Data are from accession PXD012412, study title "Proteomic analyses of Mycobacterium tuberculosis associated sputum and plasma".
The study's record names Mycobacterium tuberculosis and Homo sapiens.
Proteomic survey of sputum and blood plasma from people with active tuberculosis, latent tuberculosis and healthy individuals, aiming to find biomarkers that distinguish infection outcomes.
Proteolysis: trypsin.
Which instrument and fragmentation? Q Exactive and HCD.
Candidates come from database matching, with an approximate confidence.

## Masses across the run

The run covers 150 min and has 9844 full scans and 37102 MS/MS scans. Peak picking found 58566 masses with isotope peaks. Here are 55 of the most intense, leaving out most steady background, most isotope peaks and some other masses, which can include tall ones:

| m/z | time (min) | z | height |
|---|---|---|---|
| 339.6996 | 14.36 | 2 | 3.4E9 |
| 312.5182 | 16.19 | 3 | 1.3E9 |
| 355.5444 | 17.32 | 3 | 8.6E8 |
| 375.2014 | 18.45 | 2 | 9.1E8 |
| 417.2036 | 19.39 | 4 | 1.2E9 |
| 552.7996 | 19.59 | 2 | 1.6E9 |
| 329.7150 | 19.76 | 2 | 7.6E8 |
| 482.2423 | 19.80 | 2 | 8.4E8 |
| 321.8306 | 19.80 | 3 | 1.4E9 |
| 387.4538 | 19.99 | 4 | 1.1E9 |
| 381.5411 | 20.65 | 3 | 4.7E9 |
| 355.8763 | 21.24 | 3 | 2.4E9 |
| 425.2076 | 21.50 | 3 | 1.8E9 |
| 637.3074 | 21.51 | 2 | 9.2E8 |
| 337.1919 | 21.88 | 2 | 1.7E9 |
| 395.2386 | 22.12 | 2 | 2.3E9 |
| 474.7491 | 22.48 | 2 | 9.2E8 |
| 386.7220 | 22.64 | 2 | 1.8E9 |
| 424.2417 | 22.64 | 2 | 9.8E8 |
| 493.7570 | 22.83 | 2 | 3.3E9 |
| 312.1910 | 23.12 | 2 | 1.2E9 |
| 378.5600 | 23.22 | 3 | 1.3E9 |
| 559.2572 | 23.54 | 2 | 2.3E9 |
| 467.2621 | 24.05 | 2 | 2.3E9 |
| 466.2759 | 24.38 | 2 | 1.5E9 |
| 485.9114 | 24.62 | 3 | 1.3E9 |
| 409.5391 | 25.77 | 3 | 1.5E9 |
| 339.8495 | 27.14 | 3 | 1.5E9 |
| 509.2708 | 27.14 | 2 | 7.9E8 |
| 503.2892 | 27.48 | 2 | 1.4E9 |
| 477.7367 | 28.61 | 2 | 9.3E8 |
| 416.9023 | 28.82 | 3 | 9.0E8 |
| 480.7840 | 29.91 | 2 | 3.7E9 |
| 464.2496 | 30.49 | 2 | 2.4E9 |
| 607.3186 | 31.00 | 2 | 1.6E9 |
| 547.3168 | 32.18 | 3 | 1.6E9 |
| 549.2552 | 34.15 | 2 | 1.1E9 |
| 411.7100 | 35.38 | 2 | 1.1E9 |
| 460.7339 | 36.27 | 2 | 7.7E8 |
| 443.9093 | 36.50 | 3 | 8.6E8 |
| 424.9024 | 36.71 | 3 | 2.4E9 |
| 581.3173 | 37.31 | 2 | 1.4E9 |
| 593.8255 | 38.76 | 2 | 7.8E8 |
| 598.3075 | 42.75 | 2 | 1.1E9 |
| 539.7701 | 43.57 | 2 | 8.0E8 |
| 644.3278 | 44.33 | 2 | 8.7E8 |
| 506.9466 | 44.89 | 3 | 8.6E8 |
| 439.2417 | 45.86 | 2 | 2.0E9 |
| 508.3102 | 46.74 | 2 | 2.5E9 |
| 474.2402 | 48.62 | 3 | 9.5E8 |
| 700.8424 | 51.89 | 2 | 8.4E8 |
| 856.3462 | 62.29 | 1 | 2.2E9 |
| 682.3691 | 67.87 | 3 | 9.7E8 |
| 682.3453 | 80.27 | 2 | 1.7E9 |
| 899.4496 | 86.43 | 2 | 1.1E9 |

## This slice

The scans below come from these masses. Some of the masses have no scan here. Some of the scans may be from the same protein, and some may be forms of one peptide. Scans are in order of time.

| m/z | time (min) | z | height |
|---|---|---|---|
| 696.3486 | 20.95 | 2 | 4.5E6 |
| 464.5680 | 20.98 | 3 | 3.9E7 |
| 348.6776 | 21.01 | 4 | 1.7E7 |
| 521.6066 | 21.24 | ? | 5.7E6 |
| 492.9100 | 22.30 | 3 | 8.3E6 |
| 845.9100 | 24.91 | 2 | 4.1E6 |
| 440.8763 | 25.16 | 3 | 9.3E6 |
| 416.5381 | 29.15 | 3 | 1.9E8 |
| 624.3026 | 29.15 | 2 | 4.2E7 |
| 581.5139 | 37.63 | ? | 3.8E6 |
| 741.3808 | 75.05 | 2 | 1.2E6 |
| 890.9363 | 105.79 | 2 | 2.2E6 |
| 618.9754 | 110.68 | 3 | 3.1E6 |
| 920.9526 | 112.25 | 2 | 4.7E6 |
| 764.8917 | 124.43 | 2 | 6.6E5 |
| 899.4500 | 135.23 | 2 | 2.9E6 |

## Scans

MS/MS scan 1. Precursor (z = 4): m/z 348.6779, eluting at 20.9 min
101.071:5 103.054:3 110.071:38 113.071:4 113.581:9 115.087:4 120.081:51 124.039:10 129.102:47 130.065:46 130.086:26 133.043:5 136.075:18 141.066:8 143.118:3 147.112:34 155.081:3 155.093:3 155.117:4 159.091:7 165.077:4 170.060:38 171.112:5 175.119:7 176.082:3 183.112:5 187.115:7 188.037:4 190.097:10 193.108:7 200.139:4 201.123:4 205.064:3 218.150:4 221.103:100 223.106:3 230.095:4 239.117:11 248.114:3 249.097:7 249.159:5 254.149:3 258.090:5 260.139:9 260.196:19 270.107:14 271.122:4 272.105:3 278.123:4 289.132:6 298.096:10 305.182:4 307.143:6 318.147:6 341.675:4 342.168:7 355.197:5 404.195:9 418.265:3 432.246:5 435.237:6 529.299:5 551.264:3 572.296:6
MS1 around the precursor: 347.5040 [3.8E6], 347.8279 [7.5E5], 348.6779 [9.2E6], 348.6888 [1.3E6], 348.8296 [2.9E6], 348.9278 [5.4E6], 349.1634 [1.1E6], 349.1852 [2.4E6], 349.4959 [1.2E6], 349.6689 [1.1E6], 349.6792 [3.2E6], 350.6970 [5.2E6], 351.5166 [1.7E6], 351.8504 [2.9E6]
Annotation:
120.081 Imm-F
129.102 y1-H2O
110.071 Imm-H
147.112 y1
130.086 y1-NH3
342.168 y5-NH3^2
435.237 y3
572.296 y4
318.147 b3
171.112 b2
101.071 Imm-Q
133.043 Imm-C(cam)
143.118 a2
254.149 b3-CH4SO
Best candidate: LGM(+15.99)FNIQHC(+57.02)KK, secure, 98%

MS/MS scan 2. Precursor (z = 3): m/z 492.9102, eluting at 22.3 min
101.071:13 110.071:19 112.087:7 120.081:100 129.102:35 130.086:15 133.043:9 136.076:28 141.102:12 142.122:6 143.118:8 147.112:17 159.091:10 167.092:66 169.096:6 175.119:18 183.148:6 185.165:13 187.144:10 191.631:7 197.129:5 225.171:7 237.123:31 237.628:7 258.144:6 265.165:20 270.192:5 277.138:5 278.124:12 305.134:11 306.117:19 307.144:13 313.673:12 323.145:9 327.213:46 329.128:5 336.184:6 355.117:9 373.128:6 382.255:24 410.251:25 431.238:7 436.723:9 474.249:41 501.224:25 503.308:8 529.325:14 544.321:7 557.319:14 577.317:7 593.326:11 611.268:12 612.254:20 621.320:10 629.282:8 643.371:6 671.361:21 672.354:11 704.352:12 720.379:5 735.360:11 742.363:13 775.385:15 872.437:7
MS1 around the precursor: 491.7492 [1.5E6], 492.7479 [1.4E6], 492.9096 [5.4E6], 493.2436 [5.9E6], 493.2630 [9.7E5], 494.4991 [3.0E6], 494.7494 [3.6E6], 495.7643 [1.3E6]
Annotation:
120.081 Imm-F
327.213 b3
474.249 b4
129.102 y1-H2O
501.224 y3
410.251 b4-CH4SO
671.361 b6-CH4SO
612.254 y4-NH3
110.071 Imm-H
147.112 y1
130.086 y1-NH3
557.319 b5-CH4SO
307.144 y2
742.363 y5
101.071 Imm-Q
611.268 y4-H2O
593.326 a5
735.360 b6
621.320 b5
133.043 Imm-C(cam)
629.282 y4
237.628 b4^2
112.087 Imm-R-NH3
270.192 b2
Best candidate: RLGM(+15.99)FNIQH(+57.02)C(+57.02)K, probable, 90%

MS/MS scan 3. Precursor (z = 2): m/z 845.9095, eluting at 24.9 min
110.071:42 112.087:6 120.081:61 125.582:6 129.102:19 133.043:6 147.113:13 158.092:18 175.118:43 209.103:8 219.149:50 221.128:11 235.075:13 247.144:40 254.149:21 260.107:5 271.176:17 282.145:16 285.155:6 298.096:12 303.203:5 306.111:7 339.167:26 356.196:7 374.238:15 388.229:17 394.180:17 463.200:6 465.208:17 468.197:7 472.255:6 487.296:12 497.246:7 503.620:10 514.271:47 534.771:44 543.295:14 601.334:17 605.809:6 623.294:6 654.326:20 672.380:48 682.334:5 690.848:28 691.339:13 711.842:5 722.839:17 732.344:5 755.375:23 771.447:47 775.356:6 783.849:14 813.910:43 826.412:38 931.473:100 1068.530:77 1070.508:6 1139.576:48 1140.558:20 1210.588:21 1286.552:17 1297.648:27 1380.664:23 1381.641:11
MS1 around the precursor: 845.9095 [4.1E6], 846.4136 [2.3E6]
Annotation:
931.473 y8
1068.530 y9
120.081 Imm-F
219.149 a2
1139.576 y10
672.380 y6
771.447 y7
534.771 y9^2
813.910 precursor-CH4SO^2
175.118 y1
110.071 Imm-H
247.144 b2
1297.648 y12
1210.588 y11
158.092 y1-NH3
1286.552 b12-NH3
601.334 y5
388.229 y3
722.839 y13^2
394.180 b3
235.075 internal M(+15.99)S
487.296 y4
298.096 internal HC(+57.02)
209.103 internal AH
306.111 internal M(+15.99)SA
285.155 internal VAN
133.043 Imm-C(cam)
463.200 b4-H2O
112.087 Imm-R-NH3
623.294 b6
605.809 y11^2
260.107 internal C(+57.02)V
Best candidate: FVM(+15.99)SAAHC(+57.02)VANVNVR, secure, 99%

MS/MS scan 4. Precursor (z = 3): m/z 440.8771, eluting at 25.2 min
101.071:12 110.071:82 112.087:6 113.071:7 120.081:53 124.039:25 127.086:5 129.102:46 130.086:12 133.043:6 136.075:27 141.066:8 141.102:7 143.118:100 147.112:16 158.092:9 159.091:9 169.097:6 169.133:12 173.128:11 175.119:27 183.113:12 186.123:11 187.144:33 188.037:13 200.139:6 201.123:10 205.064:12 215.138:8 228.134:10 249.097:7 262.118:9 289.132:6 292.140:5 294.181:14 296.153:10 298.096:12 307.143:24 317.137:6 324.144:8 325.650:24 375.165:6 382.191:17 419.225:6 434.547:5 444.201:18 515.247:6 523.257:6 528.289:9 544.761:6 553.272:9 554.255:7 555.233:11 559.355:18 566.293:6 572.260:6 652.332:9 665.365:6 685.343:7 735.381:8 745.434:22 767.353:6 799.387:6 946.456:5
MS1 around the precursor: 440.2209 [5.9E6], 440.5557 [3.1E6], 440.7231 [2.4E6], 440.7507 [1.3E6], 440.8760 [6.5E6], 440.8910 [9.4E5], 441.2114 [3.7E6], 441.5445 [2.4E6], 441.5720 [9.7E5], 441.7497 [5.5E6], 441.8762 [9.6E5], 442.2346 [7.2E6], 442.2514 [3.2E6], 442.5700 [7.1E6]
Annotation:
143.118 a1
110.071 Imm-H
120.081 Imm-F
129.102 y1-H2O
307.143 y2
444.201 y3
147.112 y1
101.071 Imm-Q
130.086 y1-NH3
555.233 y4-NH3
228.134 b2
685.343 y5
200.139 a2
375.165 b3
799.387 y6
133.043 Imm-C(cam)
572.260 y4
289.132 y2-H2O
946.456 y7
Best candidate: (+57.02)-LGM(+15.99)FNIQHC(+57.02)K, favoured, 70%; else anything else, outside chance, 30%

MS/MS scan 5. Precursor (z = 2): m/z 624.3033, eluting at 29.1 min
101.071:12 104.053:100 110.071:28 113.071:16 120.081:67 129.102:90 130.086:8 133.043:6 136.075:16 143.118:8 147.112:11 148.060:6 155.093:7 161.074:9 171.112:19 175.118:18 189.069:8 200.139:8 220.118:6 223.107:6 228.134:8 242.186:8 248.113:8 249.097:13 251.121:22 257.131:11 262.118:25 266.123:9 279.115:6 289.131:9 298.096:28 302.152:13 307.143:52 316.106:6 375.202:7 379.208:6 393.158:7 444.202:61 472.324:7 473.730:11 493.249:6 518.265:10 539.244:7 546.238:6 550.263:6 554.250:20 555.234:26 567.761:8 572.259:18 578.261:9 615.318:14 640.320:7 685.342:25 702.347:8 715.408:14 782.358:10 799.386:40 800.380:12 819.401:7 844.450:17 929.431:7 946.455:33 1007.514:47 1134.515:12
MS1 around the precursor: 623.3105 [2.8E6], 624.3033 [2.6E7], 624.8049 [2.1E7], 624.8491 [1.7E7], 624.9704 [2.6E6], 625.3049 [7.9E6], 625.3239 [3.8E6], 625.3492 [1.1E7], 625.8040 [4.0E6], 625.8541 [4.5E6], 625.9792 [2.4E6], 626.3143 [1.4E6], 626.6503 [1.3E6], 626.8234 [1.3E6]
Annotation:
104.053 Imm-M
129.102 y1-H2O
120.081 Imm-F
444.202 y3
307.143 y2
799.386 y6
946.455 y7
110.071 Imm-H
298.096 internal HC(+57.02)
555.234 y4-NH3
685.342 y5
262.118 internal FN
251.121 internal MF-CO
554.250 y4-H2O
171.112 b2
572.259 y4
302.152 b3
101.071 Imm-Q
1134.515 y9
147.112 y1
473.730 y7^2
782.358 y6-NH3
266.123 internal QH
289.131 y2-H2O
161.074 internal GM-CO
143.118 a2
189.069 internal GM
130.086 y1-NH3
567.761 y9^2
200.139 internal NI-CO
228.134 internal NI
393.158 internal MFN
375.202 internal FNI
929.431 y7-NH3
279.115 internal MF
546.238 b5-NH3
379.208 internal IQH
493.249 internal NIQH
133.043 Imm-C(cam)
Best candidate: LGMFNIQHC(+57.02)K, secure, 99%
Likely co-fragmented peptide: LKYENELALR (2+), giving y1 175.118, b2 242.186, y4 472.324, y6 715.408, y7 844.450, y8 1007.514

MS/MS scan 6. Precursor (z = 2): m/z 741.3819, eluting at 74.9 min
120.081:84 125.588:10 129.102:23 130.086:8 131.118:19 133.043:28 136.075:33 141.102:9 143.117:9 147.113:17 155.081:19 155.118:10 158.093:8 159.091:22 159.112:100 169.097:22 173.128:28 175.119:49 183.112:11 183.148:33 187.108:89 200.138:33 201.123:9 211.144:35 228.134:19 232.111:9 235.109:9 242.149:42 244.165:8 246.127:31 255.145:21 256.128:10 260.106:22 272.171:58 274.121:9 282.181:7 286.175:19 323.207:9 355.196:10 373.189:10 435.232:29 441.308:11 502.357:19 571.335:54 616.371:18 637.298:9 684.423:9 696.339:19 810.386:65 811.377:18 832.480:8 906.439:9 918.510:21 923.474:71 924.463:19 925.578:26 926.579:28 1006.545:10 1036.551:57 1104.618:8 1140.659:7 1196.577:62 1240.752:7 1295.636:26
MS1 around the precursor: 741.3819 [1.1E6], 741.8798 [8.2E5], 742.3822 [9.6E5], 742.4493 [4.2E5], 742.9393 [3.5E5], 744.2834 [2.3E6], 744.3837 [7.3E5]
Annotation:
159.112 a2
187.108 b2
120.081 Imm-F
923.474 y7
810.386 y6
1196.577 y9
272.171 y2
1036.551 y8
175.119 y1
136.075 Imm-Y
200.138 internal LN-CO
246.127 internal C(+57.02)L-CO
435.232 y3
133.043 Imm-C(cam)
1295.636 y10
169.097 b2-H2O
260.106 internal VC(+57.02)
255.145 y2-NH3
228.134 internal LN
286.175 b3
696.339 y5
373.189 internal VC(+57.02)L
274.121 internal C(+57.02)L
906.439 y7-NH3
232.111 internal VC(+57.02)-CO
158.093 y1-NH3
Best candidate: SVVC(+57.02)LLNNFYPR, secure, 99%

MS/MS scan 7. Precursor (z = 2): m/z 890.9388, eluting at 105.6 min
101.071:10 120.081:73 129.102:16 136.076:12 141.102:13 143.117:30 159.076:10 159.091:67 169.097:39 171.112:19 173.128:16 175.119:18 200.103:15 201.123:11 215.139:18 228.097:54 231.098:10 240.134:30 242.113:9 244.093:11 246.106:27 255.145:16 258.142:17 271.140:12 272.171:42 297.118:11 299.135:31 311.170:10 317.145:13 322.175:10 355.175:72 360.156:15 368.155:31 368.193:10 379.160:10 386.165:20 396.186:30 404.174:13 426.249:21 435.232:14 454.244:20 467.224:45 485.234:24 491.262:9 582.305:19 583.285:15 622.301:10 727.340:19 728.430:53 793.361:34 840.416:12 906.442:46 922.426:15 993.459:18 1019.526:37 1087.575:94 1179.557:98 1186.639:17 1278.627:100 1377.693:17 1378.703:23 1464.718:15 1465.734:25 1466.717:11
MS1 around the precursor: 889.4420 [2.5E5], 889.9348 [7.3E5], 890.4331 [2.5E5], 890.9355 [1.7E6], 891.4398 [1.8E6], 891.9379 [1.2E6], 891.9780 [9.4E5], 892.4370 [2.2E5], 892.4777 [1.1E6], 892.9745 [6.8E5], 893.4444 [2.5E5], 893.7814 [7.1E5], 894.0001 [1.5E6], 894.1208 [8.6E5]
Annotation:
1278.627 y10
1179.557 y9
120.081 Imm-F
228.097 b3-H2O
906.442 y7
272.171 y2
1019.526 y8
793.361 y6
299.135 b4-H2O
240.134 internal ASV-H2O
246.106 b3
1465.734 y12 M+1
485.234 b6-H2O
1378.703 y11 M+1
386.165 b5-H2O
582.305 y4
175.119 y1
258.142 internal ASV
1377.693 y11
255.145 y2-NH3
1464.718 y12
435.232 y3
317.145 b4
404.174 b5
136.076 Imm-Y
159.076 internal GT
Best candidate: SGTASVVC(+57.02)LLNN(-17.03)FYPR, outside chance, 35%; else SGTASVVC(+57.02)LLN(-17.03)NFYPR, outside chance, 35%; else anything else, outside chance, 30%

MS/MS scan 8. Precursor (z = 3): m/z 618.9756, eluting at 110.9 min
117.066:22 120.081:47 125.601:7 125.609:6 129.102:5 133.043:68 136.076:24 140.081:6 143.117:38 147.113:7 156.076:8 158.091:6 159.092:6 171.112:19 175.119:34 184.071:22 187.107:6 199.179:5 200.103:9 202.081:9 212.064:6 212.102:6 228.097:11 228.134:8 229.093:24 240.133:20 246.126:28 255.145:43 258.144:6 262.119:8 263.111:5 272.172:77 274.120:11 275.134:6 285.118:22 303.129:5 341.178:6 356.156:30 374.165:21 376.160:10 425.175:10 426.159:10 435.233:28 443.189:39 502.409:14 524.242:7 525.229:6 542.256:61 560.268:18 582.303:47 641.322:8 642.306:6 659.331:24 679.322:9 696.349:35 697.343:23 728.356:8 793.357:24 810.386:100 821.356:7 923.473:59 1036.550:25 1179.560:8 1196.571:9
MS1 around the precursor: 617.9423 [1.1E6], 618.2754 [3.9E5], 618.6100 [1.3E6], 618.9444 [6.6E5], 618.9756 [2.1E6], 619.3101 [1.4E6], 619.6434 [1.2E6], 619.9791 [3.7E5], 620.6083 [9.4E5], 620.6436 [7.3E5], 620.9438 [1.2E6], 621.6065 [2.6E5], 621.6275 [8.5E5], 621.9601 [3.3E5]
Relative to scan 6, the neutral mass is about 373.16 Da heavier. Recurring here: that scan's y1, y2, y3, y5, y6, y7, y8 and y9. Shifted by that mass: that scan's b2 to 560.268 (b6 here), b3 to 659.331 (b7 here).
Annotation:
810.386 y6
272.172 y2
133.043 Imm-C(cam)
542.256 b6-H2O
923.473 y7
120.081 Imm-F
582.303 y4
255.145 y2-NH3
443.189 b5-H2O
696.349 y5
175.119 y1
356.156 b4-H2O
246.126 internal C(+57.02)L-CO
435.233 y3
1036.550 y8
659.331 b7
793.357 y6-NH3
136.076 Imm-Y
229.093 internal NN
184.071 b2-H2O
285.118 b3-H2O
117.066 a1
374.165 b4
240.133 internal ASV-H2O
560.268 b6
274.120 internal C(+57.02)L
376.160 internal NNF
1196.571 y9
679.322 y5-NH3
202.081 b2
228.134 internal LN
262.119 internal NF
641.322 b7-H2O
1179.560 y9-NH3
258.144 internal ASV
275.134 a3
158.091 y1-NH3
187.107 internal SV
303.129 b3
Best candidate: (+57.02)-SGTASVVC(+57.02)LLNNFYPR, favoured, 75%; else anything else, outside chance, 25%

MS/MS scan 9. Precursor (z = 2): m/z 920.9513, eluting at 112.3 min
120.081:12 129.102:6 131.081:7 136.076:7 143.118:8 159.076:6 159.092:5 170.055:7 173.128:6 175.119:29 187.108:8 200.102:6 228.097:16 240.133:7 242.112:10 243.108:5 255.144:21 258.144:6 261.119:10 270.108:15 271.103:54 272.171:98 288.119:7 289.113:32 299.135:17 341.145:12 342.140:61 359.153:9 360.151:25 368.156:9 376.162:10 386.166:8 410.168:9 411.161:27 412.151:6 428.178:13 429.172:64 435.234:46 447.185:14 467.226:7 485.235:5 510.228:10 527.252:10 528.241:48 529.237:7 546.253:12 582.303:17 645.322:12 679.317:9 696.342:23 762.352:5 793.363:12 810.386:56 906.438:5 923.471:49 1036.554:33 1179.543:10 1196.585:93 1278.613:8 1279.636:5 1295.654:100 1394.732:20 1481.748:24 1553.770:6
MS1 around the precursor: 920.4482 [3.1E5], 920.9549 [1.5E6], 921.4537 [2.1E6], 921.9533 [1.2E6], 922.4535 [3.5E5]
Relative to scan 6, this peptide measures about 359.14 Da heavier. The peaks in common include scan 6's y2, y3, y5, y6, y7, y8, y9 and y10. Shifted by that mass: that scan's b2 to 546.253 (b6 here), b3 to 645.322 (b7 here).
Annotation:
1295.654 y10
272.171 y2
1196.585 y9
429.172 b5-H2O
342.140 b4-H2O
810.386 y6
271.103 b3-H2O
923.471 y7
528.241 b6-H2O
435.234 y3
1036.554 y8
289.113 b3
175.119 y1
360.151 b4
1481.748 y12
696.342 y5
255.144 y2-NH3
1394.732 y11
582.303 y4
447.185 b5
120.081 Imm-F
546.253 b6
793.363 y6-NH3
645.322 b7
376.162 internal NNF
261.119 a3
679.317 y5-NH3
187.108 internal SV
240.133 internal ASV-H2O
136.076 Imm-Y
170.055 b2-H2O
131.081 internal GT-CO
258.144 internal ASV
159.076 internal GT
906.438 y7-NH3
Best candidate: (+43.01)-SGTASVVC(+57.02)LLNNFYPR, probable, 90%

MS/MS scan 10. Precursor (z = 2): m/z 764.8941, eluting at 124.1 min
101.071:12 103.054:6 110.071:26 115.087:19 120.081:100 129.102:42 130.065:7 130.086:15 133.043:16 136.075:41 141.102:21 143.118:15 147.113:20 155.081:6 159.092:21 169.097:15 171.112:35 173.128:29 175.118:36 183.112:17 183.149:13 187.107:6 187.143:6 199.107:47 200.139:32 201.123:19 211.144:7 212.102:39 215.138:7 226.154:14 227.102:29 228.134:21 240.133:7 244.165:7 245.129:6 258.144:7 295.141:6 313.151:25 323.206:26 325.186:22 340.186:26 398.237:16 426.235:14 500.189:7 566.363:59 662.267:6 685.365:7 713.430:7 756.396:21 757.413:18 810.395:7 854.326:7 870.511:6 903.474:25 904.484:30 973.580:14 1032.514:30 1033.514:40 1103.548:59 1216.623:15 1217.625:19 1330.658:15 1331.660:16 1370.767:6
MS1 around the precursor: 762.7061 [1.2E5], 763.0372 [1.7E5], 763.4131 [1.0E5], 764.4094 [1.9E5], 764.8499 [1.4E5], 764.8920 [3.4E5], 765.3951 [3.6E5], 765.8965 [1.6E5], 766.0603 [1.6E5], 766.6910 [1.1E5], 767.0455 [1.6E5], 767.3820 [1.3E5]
Annotation:
120.081 Imm-F
1103.548 y9
199.107 b2
136.075 Imm-Y
175.118 y1
171.112 a2
1032.514 y8
903.474 y7
313.151 b3
325.186 internal PNL
756.396 y6
1217.625 y10 M+1
1331.660 y11 M+1
398.237 a4
1330.658 y11
1216.623 y10
426.235 b4
685.365 y5
295.141 b3-H2O
Best candidate: TPNLAEFAFSLYR, secure, 99%

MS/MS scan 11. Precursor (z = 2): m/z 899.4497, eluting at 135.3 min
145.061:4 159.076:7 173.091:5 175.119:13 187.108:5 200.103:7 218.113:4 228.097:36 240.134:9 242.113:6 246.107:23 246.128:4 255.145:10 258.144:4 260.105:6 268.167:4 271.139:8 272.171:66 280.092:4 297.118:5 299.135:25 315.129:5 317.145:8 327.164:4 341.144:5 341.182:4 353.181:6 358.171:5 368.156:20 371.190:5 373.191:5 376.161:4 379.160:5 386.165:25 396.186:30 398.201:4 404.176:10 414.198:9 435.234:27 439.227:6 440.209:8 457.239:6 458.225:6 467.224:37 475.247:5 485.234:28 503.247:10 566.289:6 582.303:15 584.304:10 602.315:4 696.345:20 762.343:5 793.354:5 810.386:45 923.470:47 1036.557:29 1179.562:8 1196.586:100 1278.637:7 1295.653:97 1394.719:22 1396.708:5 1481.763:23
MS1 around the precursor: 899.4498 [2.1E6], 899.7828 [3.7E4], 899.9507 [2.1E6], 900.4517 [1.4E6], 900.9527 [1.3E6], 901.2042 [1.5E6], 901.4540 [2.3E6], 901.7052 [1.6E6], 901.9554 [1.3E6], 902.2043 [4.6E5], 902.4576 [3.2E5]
Against scan 9, the neutral mass is about 43.00 Da lighter. Recurring here: that scan's y5, y6, y7, y8, y9, y10, y11 and y12. Moved by the same mass: scan 9's b3 to 246.107, b4 to 317.145, b5 to 404.176, b6 to 503.247, b7 to 602.315.
Annotation:
1196.586 y9
1295.653 y10
272.171 y2
923.470 y7
810.386 y6
228.097 b3-H2O
1036.557 y8
485.234 b6-H2O
435.234 y3
299.135 b4-H2O
386.165 b5-H2O
246.107 b3
1481.763 y12
1394.719 y11
696.345 y5
582.303 y4
175.119 y1
404.176 b5
584.304 b7-H2O
503.247 b6
255.145 y2-NH3
240.134 internal ASV-H2O
317.145 b4
1179.562 y9-NH3
1278.637 y10-NH3
159.076 internal GT
260.105 internal VC(+57.02)
187.108 internal SV
475.247 a6
373.191 internal VC(+57.02)L
762.343 b8
793.354 y6-NH3
173.091 internal TA
602.315 b7
258.144 internal ASV
218.113 a3
376.161 internal NNF
145.061 b2
Best candidate: SGTASVVC(+57.02)LLNNFYPR, secure, 99%

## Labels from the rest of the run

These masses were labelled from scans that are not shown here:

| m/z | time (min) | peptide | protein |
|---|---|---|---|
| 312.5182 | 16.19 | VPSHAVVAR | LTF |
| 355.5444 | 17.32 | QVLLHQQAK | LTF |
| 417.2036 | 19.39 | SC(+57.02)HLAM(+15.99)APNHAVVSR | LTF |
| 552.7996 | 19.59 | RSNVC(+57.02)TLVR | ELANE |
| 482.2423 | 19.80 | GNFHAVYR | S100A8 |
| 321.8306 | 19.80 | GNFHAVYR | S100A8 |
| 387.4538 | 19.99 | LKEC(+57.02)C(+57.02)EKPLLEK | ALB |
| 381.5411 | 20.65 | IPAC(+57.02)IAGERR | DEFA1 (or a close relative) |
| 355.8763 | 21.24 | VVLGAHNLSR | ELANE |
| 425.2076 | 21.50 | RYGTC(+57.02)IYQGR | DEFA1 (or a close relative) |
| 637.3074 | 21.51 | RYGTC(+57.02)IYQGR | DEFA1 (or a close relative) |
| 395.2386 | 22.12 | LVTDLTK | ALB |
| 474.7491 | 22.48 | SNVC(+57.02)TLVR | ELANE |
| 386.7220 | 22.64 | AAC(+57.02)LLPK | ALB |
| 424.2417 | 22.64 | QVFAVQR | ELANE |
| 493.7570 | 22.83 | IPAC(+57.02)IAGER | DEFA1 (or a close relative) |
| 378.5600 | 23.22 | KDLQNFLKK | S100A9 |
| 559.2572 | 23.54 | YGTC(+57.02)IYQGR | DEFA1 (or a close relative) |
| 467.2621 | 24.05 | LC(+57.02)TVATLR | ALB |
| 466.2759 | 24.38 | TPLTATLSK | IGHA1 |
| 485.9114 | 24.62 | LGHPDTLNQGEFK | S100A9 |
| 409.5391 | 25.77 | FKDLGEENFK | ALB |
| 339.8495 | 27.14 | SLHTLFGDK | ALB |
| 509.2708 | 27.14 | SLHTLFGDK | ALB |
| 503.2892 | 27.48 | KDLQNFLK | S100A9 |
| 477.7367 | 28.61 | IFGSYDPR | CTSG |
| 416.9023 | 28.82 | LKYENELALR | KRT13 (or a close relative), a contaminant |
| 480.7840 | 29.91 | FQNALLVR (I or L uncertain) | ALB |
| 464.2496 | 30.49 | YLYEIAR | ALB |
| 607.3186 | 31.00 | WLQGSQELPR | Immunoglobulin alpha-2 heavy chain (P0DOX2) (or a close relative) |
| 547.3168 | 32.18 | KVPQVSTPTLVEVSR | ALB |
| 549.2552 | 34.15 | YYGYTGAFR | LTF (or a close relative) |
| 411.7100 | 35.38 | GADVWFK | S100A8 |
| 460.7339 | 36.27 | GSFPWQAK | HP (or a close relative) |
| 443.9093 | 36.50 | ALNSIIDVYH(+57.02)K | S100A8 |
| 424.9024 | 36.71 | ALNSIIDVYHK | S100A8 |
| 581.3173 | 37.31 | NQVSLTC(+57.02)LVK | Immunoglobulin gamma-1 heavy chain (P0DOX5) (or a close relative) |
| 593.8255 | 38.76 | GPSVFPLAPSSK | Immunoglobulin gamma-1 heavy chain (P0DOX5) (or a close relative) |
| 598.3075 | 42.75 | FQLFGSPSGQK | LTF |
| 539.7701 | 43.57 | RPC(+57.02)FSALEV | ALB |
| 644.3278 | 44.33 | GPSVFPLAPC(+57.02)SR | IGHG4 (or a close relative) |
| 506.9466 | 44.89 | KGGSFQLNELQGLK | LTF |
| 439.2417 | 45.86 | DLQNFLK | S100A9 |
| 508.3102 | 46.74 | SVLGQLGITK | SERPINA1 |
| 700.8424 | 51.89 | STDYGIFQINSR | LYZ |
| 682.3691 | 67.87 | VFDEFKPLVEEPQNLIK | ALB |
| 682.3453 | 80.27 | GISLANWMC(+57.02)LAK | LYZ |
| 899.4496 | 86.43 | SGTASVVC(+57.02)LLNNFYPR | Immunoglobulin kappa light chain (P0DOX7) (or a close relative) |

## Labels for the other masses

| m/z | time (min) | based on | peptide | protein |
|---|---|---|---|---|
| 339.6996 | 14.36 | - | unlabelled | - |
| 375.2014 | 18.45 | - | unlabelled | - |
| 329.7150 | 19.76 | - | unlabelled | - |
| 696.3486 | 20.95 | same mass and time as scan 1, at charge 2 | LGM(+15.99)FNIQHC(+57.02)KK | SERPINA1 |
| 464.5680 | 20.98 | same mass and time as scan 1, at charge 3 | LGM(+15.99)FNIQHC(+57.02)KK | SERPINA1 |
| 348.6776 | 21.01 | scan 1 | LGM(+15.99)FNIQHC(+57.02)KK | SERPINA1 |
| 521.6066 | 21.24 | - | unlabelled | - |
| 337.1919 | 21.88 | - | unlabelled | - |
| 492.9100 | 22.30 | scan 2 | RLGM(+15.99)FNIQH(+57.02)C(+57.02)K | SERPINA1 |
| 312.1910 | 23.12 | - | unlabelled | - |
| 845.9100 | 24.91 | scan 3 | FVM(+15.99)SAAHC(+57.02)VANVNVR | ELANE |
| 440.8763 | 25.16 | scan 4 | (+57.02)-LGM(+15.99)FNIQHC(+57.02)K (uncertain) | SERPINA1, if the peptide is right |
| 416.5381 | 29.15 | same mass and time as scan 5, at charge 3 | LGMFNIQHC(+57.02)K | SERPINA1 |
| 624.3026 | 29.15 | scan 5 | LGMFNIQHC(+57.02)K | SERPINA1 |
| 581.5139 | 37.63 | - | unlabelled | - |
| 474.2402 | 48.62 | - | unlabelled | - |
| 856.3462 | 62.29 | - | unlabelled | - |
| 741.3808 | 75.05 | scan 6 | SVVC(+57.02)LLNNFYPR | Immunoglobulin kappa light chain (P0DOX7) (or a close relative) |
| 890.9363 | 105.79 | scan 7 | SGTASVVC(+57.02)LLNN(-17.03)FYPR (only a guess) | Immunoglobulin kappa light chain (P0DOX7) (or a close relative), if the peptide is right |
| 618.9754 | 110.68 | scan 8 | (+57.02)-SGTASVVC(+57.02)LLNNFYPR (uncertain) | Immunoglobulin kappa light chain (P0DOX7) (or a close relative), if the peptide is right |
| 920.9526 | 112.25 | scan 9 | (+43.01)-SGTASVVC(+57.02)LLNNFYPR | Immunoglobulin kappa light chain (P0DOX7) (or a close relative) |
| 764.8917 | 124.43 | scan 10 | TPNLAEFAFSLYR | SERPINA1 |
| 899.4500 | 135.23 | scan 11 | SGTASVVC(+57.02)LLNNFYPR | Immunoglobulin kappa light chain (P0DOX7) (or a close relative) |

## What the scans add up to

- Scans 1, 2, 5 and 10: 4 peptides of Alpha-1-antitrypsin (SERPINA1, P01009). These scans cover residues 51-63 and 247-258 of its 418 residues. Scan 4 may belong here too.
- Scans 6, 9 and 11: 2 peptides of Immunoglobulin kappa light chain (P0DOX7). These scans cover residues 127-142 of its 214 residues. Each could also come from a close relative. Scans 7 and 8 may belong here too.